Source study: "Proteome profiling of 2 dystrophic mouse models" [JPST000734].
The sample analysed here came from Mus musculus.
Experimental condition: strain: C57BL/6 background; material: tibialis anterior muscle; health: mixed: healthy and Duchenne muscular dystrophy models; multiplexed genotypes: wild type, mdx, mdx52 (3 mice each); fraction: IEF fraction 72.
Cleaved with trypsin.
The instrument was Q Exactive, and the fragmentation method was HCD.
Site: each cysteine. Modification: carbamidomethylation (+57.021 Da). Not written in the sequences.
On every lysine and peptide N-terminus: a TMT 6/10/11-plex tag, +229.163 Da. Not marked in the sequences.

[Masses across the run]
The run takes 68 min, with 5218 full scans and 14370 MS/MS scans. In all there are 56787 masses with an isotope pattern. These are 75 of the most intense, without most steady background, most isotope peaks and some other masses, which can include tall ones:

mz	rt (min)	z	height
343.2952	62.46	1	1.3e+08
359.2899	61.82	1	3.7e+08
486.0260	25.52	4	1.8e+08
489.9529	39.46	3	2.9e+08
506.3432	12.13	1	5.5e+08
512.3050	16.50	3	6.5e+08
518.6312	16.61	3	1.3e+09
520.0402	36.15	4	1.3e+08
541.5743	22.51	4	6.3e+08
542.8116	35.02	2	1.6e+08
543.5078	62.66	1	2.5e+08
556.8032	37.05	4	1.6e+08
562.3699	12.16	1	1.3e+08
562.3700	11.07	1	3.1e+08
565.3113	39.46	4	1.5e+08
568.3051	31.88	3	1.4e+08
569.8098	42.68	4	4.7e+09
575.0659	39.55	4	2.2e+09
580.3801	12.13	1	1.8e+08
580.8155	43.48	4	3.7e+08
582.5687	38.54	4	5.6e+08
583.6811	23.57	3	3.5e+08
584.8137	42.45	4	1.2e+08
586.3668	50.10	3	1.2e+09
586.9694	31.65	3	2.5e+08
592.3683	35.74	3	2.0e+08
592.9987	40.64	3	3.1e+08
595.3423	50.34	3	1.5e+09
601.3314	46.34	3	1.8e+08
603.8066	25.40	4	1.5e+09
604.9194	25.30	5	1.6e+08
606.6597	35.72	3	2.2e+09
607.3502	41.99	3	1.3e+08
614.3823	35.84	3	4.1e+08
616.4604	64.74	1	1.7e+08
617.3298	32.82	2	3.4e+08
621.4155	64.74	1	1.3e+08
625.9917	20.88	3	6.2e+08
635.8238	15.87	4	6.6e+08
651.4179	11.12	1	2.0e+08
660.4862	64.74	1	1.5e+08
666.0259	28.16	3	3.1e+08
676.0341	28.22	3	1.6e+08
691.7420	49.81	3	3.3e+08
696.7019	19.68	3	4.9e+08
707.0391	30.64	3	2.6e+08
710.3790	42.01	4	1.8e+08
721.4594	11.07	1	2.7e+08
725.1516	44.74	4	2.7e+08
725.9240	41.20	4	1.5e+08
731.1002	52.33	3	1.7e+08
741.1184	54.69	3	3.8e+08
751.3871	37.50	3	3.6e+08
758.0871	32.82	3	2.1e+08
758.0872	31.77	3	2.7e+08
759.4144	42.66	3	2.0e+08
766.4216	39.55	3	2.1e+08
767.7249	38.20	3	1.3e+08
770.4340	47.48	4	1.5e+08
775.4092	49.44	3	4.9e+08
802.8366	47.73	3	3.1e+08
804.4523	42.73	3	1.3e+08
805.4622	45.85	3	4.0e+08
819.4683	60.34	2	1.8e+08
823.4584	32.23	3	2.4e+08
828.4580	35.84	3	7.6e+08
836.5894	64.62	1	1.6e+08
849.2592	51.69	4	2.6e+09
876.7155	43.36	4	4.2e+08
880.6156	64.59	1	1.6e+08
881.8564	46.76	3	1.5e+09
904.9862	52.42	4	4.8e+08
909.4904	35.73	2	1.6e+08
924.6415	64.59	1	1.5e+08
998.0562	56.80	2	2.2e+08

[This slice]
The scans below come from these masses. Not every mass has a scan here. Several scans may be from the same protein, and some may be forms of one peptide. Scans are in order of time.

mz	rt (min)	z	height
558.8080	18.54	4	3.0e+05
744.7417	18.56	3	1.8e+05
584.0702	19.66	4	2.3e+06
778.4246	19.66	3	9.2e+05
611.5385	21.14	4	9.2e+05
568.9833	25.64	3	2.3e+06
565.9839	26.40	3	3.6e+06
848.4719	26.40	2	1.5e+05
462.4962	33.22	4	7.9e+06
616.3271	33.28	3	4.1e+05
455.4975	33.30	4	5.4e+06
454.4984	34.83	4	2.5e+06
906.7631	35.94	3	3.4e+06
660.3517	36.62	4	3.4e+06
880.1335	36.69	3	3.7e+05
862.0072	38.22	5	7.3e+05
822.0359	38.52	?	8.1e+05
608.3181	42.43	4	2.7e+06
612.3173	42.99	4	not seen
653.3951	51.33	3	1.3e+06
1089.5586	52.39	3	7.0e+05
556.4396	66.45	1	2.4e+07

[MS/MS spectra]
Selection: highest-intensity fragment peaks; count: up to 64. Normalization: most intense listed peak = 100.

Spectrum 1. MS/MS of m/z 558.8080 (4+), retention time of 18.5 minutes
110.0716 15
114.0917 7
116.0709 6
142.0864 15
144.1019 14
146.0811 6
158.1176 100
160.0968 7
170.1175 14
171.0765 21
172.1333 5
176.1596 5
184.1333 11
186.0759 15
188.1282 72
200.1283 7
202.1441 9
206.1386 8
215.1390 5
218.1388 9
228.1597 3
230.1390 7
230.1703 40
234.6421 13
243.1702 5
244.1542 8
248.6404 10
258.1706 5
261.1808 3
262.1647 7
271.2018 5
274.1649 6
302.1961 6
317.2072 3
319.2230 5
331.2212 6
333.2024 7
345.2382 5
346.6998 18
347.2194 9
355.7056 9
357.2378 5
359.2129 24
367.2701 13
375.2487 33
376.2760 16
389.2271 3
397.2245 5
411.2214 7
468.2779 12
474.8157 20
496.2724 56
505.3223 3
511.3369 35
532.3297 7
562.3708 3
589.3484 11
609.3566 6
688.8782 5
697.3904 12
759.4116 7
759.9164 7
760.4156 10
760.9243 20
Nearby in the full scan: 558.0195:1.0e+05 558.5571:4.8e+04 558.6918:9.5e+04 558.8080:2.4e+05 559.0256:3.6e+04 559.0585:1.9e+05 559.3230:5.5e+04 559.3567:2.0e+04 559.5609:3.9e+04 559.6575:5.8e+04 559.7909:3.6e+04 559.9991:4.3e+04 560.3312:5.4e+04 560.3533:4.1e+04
Call: EHLTESENDNTKK
Conf.: 0.99
What each peak is: immonium H 110.0716; whole tag 230.1703; b2^2+ 248.6404; a1 331.2212; b4-18^2+ 346.6998; b4^2+ 355.7056; b1 359.2129; y2^2+ 367.2701; y1 376.2760; b5-18^2+ 411.2214; a2 468.2779; y4^2+ 474.8157; b2 496.2724; y5^2+ 532.3297; y6^2+ 589.3484; b3 609.3566; y8-17^2+ 688.8782; y8^2+ 697.3904

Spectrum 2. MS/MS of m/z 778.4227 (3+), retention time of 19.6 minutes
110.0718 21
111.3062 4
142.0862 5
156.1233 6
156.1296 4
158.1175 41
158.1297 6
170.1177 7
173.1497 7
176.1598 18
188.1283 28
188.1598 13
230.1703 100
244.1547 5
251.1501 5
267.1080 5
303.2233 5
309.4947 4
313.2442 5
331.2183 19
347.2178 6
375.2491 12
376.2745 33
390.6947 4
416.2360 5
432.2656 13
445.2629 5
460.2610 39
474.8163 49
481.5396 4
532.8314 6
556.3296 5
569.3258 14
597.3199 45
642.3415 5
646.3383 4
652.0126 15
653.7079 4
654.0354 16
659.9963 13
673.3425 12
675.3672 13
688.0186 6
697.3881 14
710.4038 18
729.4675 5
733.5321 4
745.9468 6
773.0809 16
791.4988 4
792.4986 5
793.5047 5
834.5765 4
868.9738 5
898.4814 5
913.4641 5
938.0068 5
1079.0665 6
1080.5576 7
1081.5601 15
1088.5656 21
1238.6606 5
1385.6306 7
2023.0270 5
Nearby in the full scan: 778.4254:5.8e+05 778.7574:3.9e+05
Relative to scan 1, the neutral mass is about 101.04 Da heavier. The peaks in common include scan 1's y1, y4^2+ and y8^2+. Moved by the same mass: that scan's b1 to 460.2610 (b2 here), b2 to 597.3199 (b3 here), b3 to 710.4038 (b4 here).
Call: TEHLTESENDNTKK
Conf.: 0.99
What each peak is: immonium H 110.0718; whole tag 230.1703; a1 303.2233; b1 331.2183; y1 376.2745; a2 432.2656; b2 460.2610; y4^2+ 474.8163; a3 569.3258; b3 597.3199; y8^2+ 697.3881; b4 710.4038; y2 733.5321; y3 834.5765; y11^2+ 868.9738; b10 1385.6306

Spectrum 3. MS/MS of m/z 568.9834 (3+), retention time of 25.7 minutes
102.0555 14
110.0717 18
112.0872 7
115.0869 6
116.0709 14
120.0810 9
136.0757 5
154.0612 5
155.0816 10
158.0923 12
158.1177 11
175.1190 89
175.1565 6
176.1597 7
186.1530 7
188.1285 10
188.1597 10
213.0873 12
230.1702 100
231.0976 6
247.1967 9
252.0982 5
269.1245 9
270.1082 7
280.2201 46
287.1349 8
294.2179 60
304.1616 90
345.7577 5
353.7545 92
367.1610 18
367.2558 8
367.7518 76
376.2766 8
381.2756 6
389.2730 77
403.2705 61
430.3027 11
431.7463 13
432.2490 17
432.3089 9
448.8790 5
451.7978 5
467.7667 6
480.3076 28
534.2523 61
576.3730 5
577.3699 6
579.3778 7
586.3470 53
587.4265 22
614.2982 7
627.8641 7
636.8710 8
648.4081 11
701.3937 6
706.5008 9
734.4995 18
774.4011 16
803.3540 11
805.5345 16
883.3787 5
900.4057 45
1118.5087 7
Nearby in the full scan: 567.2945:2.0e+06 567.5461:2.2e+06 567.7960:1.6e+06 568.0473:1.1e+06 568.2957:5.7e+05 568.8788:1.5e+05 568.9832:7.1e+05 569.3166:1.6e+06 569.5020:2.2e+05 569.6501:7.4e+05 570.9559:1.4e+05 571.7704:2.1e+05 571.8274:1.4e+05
Call: KFAPGPDTEER
Conf.: 0.99
What each peak is: immonium E 102.0555; immonium R-17 112.0872; immonium F 120.0810; int(PG) 155.0816; y1-17 158.0923; y1 175.1190; int(PD) 213.0873; whole tag 230.1702; int(TE) 231.0976; int(GPD) 270.1082; y2-17 287.1349; b1^2+ 294.2179; y2 304.1616; int(PGPD) 367.1610; b2^2+ 367.7518; b3^2+ 403.2705; b4^2+ 451.7978; b5^2+ 480.3076; y4 534.2523; b7^2+ 586.3470; b1 587.4265; b8-18^2+ 627.8641; b8^2+ 636.8710; b9^2+ 701.3937; a2 706.5008; b2 734.4995; y7 803.3540; b3 805.5345; y8-17 883.3787; y8 900.4057; y10 1118.5087

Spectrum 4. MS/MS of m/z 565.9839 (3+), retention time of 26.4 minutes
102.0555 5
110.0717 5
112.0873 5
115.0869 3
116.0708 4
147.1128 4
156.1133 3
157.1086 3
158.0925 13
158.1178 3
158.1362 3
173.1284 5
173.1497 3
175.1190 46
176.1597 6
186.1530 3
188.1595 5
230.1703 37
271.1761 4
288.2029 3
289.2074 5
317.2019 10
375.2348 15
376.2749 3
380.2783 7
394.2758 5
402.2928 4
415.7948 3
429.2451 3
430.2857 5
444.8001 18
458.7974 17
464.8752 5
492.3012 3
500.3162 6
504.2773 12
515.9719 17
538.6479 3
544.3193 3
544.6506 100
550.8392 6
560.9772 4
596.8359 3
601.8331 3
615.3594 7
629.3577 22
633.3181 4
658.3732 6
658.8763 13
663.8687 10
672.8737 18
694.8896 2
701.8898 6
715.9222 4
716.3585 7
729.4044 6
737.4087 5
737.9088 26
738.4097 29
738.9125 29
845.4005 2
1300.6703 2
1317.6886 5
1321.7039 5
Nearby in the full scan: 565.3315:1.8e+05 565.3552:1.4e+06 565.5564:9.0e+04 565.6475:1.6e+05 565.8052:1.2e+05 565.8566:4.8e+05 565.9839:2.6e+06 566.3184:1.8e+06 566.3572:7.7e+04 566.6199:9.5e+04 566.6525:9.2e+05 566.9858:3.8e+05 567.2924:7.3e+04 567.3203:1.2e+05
Call: SLKEM[Oxidation]EESIR
Conf.: 0.99
What each peak is: immonium E 102.0555; immonium R-17 112.0873; y1-18 157.1086; y1-17 158.0925; y1 175.1190; whole tag 230.1703; y2-17 271.1761; y2 288.2029; a1 289.2074; b1 317.2019; y3 375.2348; b3^2+ 394.2758; a2 402.2928; b2 430.2857; b4^2+ 458.7974; y4 504.2773; parent-64^3+ 544.6506; b6^2+ 596.8359; y5 633.3181; y6-64 716.3585; y7-64 845.4005; b7 1321.7039

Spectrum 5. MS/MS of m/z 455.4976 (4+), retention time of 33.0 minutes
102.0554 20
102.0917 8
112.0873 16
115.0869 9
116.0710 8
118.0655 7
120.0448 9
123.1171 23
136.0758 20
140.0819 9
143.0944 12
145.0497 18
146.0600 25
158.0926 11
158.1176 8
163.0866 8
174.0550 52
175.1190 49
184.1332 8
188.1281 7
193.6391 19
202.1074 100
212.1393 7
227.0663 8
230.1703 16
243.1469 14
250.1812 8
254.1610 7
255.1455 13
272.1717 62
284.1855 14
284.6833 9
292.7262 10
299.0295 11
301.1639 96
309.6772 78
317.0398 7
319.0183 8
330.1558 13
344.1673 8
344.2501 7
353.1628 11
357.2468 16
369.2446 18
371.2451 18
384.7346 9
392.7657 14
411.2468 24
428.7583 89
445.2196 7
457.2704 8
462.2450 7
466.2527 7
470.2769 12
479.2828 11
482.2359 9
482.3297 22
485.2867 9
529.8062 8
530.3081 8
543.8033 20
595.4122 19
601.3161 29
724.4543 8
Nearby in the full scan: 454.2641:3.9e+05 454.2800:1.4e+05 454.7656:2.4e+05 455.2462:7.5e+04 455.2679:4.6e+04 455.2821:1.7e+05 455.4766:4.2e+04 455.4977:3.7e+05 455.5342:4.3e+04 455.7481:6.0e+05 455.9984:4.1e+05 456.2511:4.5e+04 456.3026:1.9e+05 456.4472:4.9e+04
Call: RLIEDTEDW[Trp->Kynurenin]RPR
Conf.: 0.90
What each peak is: immonium E 102.0554; immonium R-17 112.0873; y1-17 158.0926; y1 175.1190; b1^2+ 193.6391; whole tag 230.1703; b2^2+ 250.1812; y2-18 254.1610; y2-17 255.1455; y2 272.1717; y4-17^2+ 301.1639; y4^2+ 309.6772; b4^2+ 371.2451; y3-17 411.2468; b5^2+ 428.7583; b6-18^2+ 470.2769; b6^2+ 479.2828; y7^2+ 482.2359; b2-17 482.3297; b7^2+ 543.8033; b3-17 595.4122; b8^2+ 601.3161; b4-17 724.4543

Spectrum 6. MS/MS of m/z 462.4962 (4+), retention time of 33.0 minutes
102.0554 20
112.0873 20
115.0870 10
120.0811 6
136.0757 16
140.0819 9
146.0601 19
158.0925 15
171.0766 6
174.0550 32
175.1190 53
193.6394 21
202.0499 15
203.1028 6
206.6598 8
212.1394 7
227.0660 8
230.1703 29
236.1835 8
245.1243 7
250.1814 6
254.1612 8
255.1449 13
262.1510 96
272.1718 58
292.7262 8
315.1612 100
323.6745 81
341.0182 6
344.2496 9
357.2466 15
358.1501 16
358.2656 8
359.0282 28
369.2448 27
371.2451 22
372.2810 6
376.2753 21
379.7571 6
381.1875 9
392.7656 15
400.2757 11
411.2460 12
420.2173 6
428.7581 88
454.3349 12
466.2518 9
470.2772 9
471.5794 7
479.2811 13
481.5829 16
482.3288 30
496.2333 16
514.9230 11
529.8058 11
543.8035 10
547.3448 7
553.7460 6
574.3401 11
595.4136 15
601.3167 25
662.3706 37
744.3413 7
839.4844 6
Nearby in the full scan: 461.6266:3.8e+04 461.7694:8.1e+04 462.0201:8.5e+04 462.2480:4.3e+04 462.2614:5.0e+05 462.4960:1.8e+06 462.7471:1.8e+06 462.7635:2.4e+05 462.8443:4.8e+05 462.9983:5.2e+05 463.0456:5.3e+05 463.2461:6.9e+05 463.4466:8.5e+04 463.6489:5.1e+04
Compared with scan 5, the neutral mass is about 27.99 Da heavier. The peaks in common include scan 5's b2^2+, b4^2+, b5^2+, b6^2+, b7^2+, b8^2+, y1 and y2. Shifted by that mass, divided by the ion's charge: scan 5's y4^2+ to 323.6745, y7^2+ to 496.2333.
Call: RLIEDTEDW[Dioxidation]RPR
Conf.: 0.90
What each peak is: immonium E 102.0554; immonium R-17 112.0873; y1-17 158.0925; y1 175.1190; b1^2+ 193.6394; whole tag 230.1703; b2^2+ 250.1814; y2-18 254.1612; y2-17 255.1449; y2 272.1718; y4-17^2+ 315.1612; y4^2+ 323.6745; b4^2+ 371.2451; y5^2+ 381.1875; y3-17 411.2460; b5^2+ 428.7581; b6-18^2+ 470.2772; b6^2+ 479.2811; b2-17 482.3288; y7^2+ 496.2333; b7^2+ 543.8035; y8^2+ 553.7460; b3-17 595.4136; b8^2+ 601.3167; y5-17 744.3413; b5-17 839.4844

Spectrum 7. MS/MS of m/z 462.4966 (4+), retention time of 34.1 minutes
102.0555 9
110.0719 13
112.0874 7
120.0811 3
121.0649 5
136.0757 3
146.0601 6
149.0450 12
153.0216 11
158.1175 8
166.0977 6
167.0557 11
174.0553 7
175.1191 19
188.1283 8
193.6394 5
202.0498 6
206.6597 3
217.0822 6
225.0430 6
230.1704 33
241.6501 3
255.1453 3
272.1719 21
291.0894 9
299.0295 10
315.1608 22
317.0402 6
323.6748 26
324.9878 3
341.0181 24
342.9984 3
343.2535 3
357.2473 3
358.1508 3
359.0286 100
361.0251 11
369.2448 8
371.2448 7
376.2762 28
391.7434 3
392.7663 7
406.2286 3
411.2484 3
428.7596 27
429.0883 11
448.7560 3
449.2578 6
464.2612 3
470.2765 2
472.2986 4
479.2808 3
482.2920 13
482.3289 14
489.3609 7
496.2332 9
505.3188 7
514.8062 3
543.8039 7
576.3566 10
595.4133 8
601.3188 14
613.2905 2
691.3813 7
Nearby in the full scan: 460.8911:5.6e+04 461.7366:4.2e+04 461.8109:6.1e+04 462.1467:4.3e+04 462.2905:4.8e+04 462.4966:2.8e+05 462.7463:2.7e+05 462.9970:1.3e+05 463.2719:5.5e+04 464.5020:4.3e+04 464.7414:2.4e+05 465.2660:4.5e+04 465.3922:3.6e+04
The same precursor as scan 6. The peaks in common include that scan's b5^2+, b6^2+, b7^2+, b8^2+, y1, y2, y4^2+ and y7^2+.
Call: RLIEDTEDW[Dioxidation]RPR
Conf.: 0.90
What each peak is: immonium E 102.0555; immonium R-17 112.0874; y1 175.1191; b1^2+ 193.6394; whole tag 230.1704; y2-17 255.1453; y2 272.1719; y4-17^2+ 315.1608; y4^2+ 323.6748; b4^2+ 371.2448; y3-17 411.2484; b5^2+ 428.7596; b6-18^2+ 470.2765; b6^2+ 479.2808; b2-17 482.3289; y7^2+ 496.2332; b7^2+ 543.8039; b3-17 595.4133; b8^2+ 601.3188

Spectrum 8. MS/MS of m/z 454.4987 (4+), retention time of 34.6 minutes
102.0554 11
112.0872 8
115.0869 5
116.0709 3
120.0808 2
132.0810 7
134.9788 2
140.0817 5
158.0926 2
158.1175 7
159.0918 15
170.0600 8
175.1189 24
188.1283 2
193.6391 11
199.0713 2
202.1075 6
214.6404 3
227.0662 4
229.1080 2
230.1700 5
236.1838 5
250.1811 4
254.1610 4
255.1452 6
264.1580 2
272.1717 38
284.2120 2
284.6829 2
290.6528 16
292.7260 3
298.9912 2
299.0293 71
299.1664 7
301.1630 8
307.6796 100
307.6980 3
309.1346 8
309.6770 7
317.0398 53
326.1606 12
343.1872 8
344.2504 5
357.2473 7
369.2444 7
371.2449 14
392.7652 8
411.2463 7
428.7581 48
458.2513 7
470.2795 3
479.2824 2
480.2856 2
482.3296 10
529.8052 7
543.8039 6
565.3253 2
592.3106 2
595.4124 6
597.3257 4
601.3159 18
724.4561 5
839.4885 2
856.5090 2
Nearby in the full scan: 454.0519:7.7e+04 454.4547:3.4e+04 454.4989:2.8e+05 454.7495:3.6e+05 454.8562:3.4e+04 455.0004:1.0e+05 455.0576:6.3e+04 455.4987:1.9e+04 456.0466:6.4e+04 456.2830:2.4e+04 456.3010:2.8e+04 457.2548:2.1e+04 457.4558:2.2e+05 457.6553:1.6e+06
Compared with scan 5, the neutral mass is about 4.00 Da lighter. Recurring here: scan 5's b2^2+, b4^2+, b5^2+, b6^2+, b7^2+, b8^2+, y1 and y2. Moved by the same mass, divided by the ion's charge: scan 5's y4^2+ to 307.6796.
Call: RLIEDTEDWRPR
Conf.: 0.99
What each peak is: immonium E 102.0554; immonium R-17 112.0872; y1-17 158.0926; immonium W 159.0918; y1 175.1189; b1^2+ 193.6391; y3^2+ 214.6404; whole tag 230.1700; b2^2+ 250.1811; y2-18 254.1610; y2-17 255.1452; y2 272.1717; y4-17^2+ 299.1664; y4^2+ 307.6796; int(WR) 343.1872; b4^2+ 371.2449; y3-17 411.2463; b5^2+ 428.7581; b6-18^2+ 470.2795; b6^2+ 479.2824; b2-17 482.3296; b7^2+ 543.8039; b8-18^2+ 592.3106; b3-17 595.4124; y4-17 597.3257; b8^2+ 601.3159; b4-17 724.4561; b5-17 839.4885; b5 856.5090

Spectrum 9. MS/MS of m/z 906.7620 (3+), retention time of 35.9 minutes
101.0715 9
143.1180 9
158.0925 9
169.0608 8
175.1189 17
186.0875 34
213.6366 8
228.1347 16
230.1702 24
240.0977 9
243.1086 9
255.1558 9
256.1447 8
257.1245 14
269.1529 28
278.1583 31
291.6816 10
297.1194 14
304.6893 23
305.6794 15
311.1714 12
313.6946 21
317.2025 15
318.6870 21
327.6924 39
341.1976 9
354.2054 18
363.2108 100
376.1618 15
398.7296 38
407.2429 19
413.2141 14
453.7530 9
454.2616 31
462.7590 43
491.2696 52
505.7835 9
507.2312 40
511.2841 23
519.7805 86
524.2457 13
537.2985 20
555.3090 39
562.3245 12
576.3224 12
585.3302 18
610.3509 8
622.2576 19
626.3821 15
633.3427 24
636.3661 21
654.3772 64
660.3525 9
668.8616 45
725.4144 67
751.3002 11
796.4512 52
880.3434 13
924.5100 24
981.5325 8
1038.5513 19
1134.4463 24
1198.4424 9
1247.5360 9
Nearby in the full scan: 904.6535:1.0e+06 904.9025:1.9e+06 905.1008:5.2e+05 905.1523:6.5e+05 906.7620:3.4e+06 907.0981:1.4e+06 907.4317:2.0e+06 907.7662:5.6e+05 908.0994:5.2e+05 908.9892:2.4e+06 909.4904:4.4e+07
Call: SHTVAAQGGINAALGNM[Oxidation]EEDNW[Dioxidation]R
Conf.: 0.90
What each peak is: immonium Q 101.0715; y1-17 158.0925; y1 175.1189; int(QG) 186.0875; int(IN) 228.1347; whole tag 230.1702; int(QGG) 243.1086; int(AQG) 257.1245; b3-18^2+ 269.1529; b3^2+ 278.1583; b1 317.2025; b4-18^2+ 318.6870; b4^2+ 327.6924; b5-18^2+ 354.2054; b5^2+ 363.2108; y2-17 376.1618; b6^2+ 398.7296; b7-18^2+ 453.7530; b2 454.2616; b7^2+ 462.7590; b8^2+ 491.2696; y3 507.2312; b9^2+ 519.7805; b3-18 537.2985; b3 555.3090; b10^2+ 576.3224; y4 622.2576; a4 626.3821; b11^2+ 633.3427; b4-18 636.3661; b4 654.3772; b12-17^2+ 660.3525; b12^2+ 668.8616; b5 725.4144; y5 751.3002; b6 796.4512; y6 880.3434; b7 924.5100; b8 981.5325; b9 1038.5513; y9-64 1134.4463; y9 1198.4424; y10-64 1247.5360

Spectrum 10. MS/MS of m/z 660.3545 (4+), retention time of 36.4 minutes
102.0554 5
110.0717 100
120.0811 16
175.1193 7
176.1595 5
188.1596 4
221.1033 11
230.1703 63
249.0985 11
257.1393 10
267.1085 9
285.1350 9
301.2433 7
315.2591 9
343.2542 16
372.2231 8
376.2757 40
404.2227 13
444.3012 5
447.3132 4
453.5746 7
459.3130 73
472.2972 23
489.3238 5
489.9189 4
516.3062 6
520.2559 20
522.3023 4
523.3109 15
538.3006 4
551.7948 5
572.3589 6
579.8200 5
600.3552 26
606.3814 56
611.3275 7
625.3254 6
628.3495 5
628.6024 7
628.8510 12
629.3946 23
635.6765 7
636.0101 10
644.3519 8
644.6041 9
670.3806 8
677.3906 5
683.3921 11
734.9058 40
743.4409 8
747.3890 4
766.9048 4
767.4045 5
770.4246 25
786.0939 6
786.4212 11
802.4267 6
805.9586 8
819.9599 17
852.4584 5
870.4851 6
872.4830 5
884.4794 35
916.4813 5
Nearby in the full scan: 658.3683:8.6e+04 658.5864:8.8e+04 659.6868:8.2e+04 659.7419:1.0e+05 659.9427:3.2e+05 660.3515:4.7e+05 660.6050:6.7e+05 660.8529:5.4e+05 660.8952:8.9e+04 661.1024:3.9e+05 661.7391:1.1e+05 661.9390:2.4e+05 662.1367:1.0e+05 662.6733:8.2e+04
Call: LEQM[Oxidation]PSKEDAVEHFM[Oxidation]K
Conf.: 0.99
What each peak is: immonium E 102.0554; immonium H 110.0717; immonium F 120.0811; whole tag 230.1703; a1 315.2591; b1 343.2542; y4-64^2+ 372.2231; y1 376.2757; y4^2+ 404.2227; a2 444.3012; y2-64 459.3130; b2 472.2972; y2 523.3109; a3 572.3589; b3 600.3552; y3-64 606.3814; parent-64^4+ 644.3519; parent-64^4+ 13C 644.6041; y3 670.3806; b4-64 683.3921; y4-64 743.4409; b4 747.3890; b9^2+ 766.9048; b9^2+ 13C 767.4045; int(PSKED) 786.4212; b10^2+ 802.4267; y5-64 872.4830; b12^2+ 916.4813

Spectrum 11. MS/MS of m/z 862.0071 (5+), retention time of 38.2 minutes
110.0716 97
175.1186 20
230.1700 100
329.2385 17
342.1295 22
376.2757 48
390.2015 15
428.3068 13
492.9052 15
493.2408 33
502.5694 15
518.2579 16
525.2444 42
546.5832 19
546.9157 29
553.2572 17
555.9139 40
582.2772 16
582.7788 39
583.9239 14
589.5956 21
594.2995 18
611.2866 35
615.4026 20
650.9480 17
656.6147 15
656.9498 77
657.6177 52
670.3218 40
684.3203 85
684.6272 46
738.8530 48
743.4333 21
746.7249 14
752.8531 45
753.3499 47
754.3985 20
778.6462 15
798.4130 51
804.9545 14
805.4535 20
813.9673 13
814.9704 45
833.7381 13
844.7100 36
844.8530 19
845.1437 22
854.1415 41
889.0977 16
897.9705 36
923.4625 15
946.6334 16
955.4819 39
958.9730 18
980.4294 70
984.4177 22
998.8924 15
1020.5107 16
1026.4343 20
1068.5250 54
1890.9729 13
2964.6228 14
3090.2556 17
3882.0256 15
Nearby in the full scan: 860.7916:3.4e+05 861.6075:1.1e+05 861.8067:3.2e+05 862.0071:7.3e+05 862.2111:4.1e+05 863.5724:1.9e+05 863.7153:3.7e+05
Call: CQPGYRGDGFHCTSDTVPEDSISGLKPCEYQQR via the M+3 peak
Conf.: 0.90
What each peak is: immonium H 110.0716; y1 175.1186; whole tag 230.1700; int(PED) 342.1295; b1 390.2015; b2 518.2579; b8^2+ 582.2772; b8^2+ 13C 582.7788; y4 594.2995; int(SGLK) 615.4026; b15^3+ 656.6147; b15^3+ 13C 656.9498; b10^2+ 684.3203; b11^2+ 752.8531; b11^2+ 13C 753.3499; y10^2+ 754.3985; y13^2+ 897.9705; y14^2+ 955.4819; y7 980.4294; b15^2+ 984.4177; b16-17^2+ 1026.4343; y16^2+ 1068.5250

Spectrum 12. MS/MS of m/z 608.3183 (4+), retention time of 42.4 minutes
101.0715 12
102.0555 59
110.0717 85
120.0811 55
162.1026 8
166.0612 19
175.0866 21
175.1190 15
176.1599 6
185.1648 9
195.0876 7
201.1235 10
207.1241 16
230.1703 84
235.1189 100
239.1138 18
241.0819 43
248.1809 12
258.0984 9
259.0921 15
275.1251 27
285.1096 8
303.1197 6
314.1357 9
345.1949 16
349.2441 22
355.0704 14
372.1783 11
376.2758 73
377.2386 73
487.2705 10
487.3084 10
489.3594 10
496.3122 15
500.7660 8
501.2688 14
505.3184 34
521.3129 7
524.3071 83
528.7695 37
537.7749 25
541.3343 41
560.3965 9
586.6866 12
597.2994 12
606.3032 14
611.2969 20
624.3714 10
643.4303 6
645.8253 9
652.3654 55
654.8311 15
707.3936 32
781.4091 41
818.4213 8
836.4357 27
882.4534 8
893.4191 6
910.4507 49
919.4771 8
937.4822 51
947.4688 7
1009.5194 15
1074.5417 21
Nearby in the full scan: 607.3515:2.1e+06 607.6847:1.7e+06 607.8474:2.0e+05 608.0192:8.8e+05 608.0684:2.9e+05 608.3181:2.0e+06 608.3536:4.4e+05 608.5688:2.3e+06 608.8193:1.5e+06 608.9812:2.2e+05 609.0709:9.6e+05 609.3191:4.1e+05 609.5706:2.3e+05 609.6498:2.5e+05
Call: FFQEEVIPHHTEW[Oxidation]EK
Conf.: 0.75
What each peak is: immonium Q 101.0715; immonium E 102.0555; immonium H 110.0717; immonium F 120.0811; int(PH-28) 207.1241; whole tag 230.1703; int(PH) 235.1189; int(HT) 239.1138; int(EE-18) 241.0819; int(EE) 259.0921; int(HH) 275.1251; y3-18^2+ 345.1949; a1 349.2441; int(PHH) 372.1783; y1 376.2758; b1 377.2386; y2-18 487.3084; a2 496.3122; y2 505.3184; b2 524.3071; y6-18^2+ 528.7695; y6^2+ 537.7749; y7-18^2+ 597.2994; y7^2+ 606.3032; a3 624.3714; y8-18^2+ 645.8253; b3 652.3654; y8^2+ 654.8311; y3 707.3936; b4 781.4091; y4-18 818.4213; y4 836.4357; a5 882.4534; b5-17 893.4191; b5 910.4507; y5-18 919.4771; y5 937.4822; b6 1009.5194; y6 1074.5417

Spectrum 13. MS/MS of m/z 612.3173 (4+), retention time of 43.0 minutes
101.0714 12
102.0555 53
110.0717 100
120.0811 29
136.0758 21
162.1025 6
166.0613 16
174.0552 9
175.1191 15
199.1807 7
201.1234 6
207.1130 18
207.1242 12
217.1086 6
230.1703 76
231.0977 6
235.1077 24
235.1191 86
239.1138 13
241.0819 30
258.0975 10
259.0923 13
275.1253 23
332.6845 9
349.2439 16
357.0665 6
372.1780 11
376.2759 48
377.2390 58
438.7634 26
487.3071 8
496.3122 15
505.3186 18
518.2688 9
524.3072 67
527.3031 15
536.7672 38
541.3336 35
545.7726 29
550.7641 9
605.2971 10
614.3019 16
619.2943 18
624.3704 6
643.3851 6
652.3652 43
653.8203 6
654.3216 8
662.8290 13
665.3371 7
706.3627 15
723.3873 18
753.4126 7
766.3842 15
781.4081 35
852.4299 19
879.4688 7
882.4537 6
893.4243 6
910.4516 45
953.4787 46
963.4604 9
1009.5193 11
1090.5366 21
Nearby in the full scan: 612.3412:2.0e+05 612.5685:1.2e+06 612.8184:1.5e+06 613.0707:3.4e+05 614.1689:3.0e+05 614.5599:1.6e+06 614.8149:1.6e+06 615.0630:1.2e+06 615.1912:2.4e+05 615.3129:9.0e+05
Call: FFQEEVIPHHTEW[Dioxidation]EK
Conf.: 0.90
What each peak is: immonium Q 101.0714; immonium E 102.0555; immonium H 110.0717; immonium F 120.0811; int(PH-28) 207.1242; whole tag 230.1703; int(TE) 231.0977; int(PH) 235.1191; int(HT) 239.1138; int(EE-18) 241.0819; int(EE) 259.0923; int(HH) 275.1253; a1 349.2439; int(PHH) 372.1780; y1 376.2759; b1 377.2390; y2-18 487.3071; a2 496.3122; y2 505.3186; b2 524.3072; y6-18^2+ 536.7672; y6^2+ 545.7726; y7-18^2+ 605.2971; y7^2+ 614.3019; a3 624.3704; b3 652.3652; y8-18^2+ 653.8203; y8-18^2+ 13C 654.3216; y8^2+ 662.8290; y3-17 706.3627; y3 723.3873; a4 753.4126; b4 781.4081; y4 852.4299; a5 882.4537; b5-17 893.4243; b5 910.4516; y5 953.4787; b6 1009.5193; y6 1090.5366

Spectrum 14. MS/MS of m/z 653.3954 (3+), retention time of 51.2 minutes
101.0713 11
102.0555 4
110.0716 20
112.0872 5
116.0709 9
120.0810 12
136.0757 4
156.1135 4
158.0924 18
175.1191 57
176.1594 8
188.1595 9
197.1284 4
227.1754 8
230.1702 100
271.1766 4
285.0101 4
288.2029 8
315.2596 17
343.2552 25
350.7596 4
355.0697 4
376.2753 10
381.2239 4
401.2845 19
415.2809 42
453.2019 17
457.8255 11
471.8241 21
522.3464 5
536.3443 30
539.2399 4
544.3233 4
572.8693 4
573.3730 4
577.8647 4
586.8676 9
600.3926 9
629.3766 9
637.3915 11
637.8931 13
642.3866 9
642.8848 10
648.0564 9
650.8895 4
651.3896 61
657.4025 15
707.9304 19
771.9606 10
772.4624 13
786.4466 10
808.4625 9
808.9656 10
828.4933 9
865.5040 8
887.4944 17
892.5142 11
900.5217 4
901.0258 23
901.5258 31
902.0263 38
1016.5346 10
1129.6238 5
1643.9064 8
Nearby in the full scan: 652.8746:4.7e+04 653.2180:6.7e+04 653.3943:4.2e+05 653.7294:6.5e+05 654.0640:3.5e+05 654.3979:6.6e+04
Call: IKELETEIQQLR
Conf.: 0.99
What each peak is: immonium Q 101.0713; immonium E 102.0555; immonium R-17 112.0872; y1-17 158.0924; y1 175.1191; whole tag 230.1702; y2-17 271.1766; y2 288.2029; a1 315.2596; b1 343.2552; b2^2+ 350.7596; b3^2+ 415.2809; b4^2+ 471.8241; b5^2+ 536.3443; y4 544.3233; b6-18^2+ 577.8647; b6^2+ 586.8676; int(KEL) 600.3926; b7-18^2+ 642.3866; b7-18^2+ 13C 642.8848; b7^2+ 651.3896; y5 657.4025; b8^2+ 707.9304; b9^2+ 771.9606; b9^2+ 13C 772.4624; y6 786.4466; y11^2+ 808.4625; y11^2+ 13C 808.9656; y7 887.4944; y8 1016.5346; y9 1129.6238

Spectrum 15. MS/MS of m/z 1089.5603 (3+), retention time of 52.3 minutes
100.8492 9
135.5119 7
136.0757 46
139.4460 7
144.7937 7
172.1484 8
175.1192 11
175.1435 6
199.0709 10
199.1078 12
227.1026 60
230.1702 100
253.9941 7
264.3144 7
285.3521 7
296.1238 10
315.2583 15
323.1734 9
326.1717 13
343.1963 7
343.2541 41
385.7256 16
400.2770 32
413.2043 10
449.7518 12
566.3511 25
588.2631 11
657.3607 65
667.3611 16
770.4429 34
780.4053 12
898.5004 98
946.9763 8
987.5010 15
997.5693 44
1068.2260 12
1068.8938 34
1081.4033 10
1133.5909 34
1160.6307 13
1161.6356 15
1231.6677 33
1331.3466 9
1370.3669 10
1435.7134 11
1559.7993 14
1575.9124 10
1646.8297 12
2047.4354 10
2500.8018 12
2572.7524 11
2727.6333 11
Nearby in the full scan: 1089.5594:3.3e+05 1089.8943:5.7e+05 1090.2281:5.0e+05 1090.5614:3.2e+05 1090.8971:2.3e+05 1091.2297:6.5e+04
Call: LGPCLQVYAPEVSPESIM[Oxidation]ECATGKR
Conf.: 0.90
What each peak is: immonium Y 136.0757; y1 175.1192; int(PE-28) 199.1078; int(PE) 227.1026; whole tag 230.1702; a1 315.2583; int(PEV) 326.1717; b1 343.2541; b2 400.2770; int(PEVS) 413.2043; b4 657.3607; b5 770.4429; b6 898.5004; b7 997.5693; parent-64^3+ 1068.2260; y8-64 1133.5909; b8 1160.6307; b8 13C 1161.6356; b9 1231.6677; y12-64 1559.7993; y13-64 1646.8297

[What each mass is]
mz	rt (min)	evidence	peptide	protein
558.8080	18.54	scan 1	EHLTESENDNTKK	Pdlim5
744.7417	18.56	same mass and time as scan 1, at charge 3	EHLTESENDNTKK	Pdlim5
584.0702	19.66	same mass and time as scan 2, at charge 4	TEHLTESENDNTKK	Pdlim5
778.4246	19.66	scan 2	TEHLTESENDNTKK	Pdlim5
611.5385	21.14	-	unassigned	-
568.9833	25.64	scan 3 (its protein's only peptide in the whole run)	KFAPGPDTEER	Thtpa (rests on one peptide)
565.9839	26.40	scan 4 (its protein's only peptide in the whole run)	SLKEM[Oxidation]EESIR	Prkcsh (rests on one peptide)
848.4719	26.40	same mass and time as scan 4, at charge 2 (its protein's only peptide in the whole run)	SLKEM[Oxidation]EESIR	Prkcsh (rests on one peptide)
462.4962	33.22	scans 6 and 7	RLIEDTEDW[Dioxidation]RPR	Pdlim5
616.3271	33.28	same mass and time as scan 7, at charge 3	RLIEDTEDW[Dioxidation]RPR	Pdlim5
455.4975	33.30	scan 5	RLIEDTEDW[Trp->Kynurenin]RPR	Pdlim5
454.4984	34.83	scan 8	RLIEDTEDWRPR	Pdlim5
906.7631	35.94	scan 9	SHTVAAQGGINAALGNM[Oxidation]EEDNW[Dioxidation]R	Sdha
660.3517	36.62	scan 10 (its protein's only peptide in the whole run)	LEQM[Oxidation]PSKEDAVEHFM[Oxidation]K	Parp1 (rests on one peptide)
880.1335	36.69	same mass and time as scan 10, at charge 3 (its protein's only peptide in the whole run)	LEQM[Oxidation]PSKEDAVEHFM[Oxidation]K	Parp1 (rests on one peptide)
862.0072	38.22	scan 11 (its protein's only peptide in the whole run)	CQPGYRGDGFHCTSDTVPEDSISGLKPCEYQQR via the M+3 peak	Nid2 (rests on one peptide)
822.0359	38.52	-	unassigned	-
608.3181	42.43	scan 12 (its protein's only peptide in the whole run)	FFQEEVIPHHTEW[Oxidation]EK (uncertain)	Acadl, if the peptide is right (rests on one peptide)
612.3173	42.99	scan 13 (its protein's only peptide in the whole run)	FFQEEVIPHHTEW[Dioxidation]EK	Acadl (rests on one peptide)
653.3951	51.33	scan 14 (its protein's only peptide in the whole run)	IKELETEIQQLR	Diaph2 (rests on one peptide)
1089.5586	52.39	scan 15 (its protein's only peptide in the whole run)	LGPCLQVYAPEVSPESIM[Oxidation]ECATGKR	Ifi30 (rests on one peptide)
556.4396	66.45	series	probably an ethoxylated polymer, in a series 44.026 Da apart in neutral mass	-

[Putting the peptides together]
- Scans 1, 2, 5, 6, 7 and 8: 3 peptides of PDZ and LIM domain protein 5 (Pdlim5, Q8CI51). These scans cover residues 263-274 and 292-305 of its 591 residues.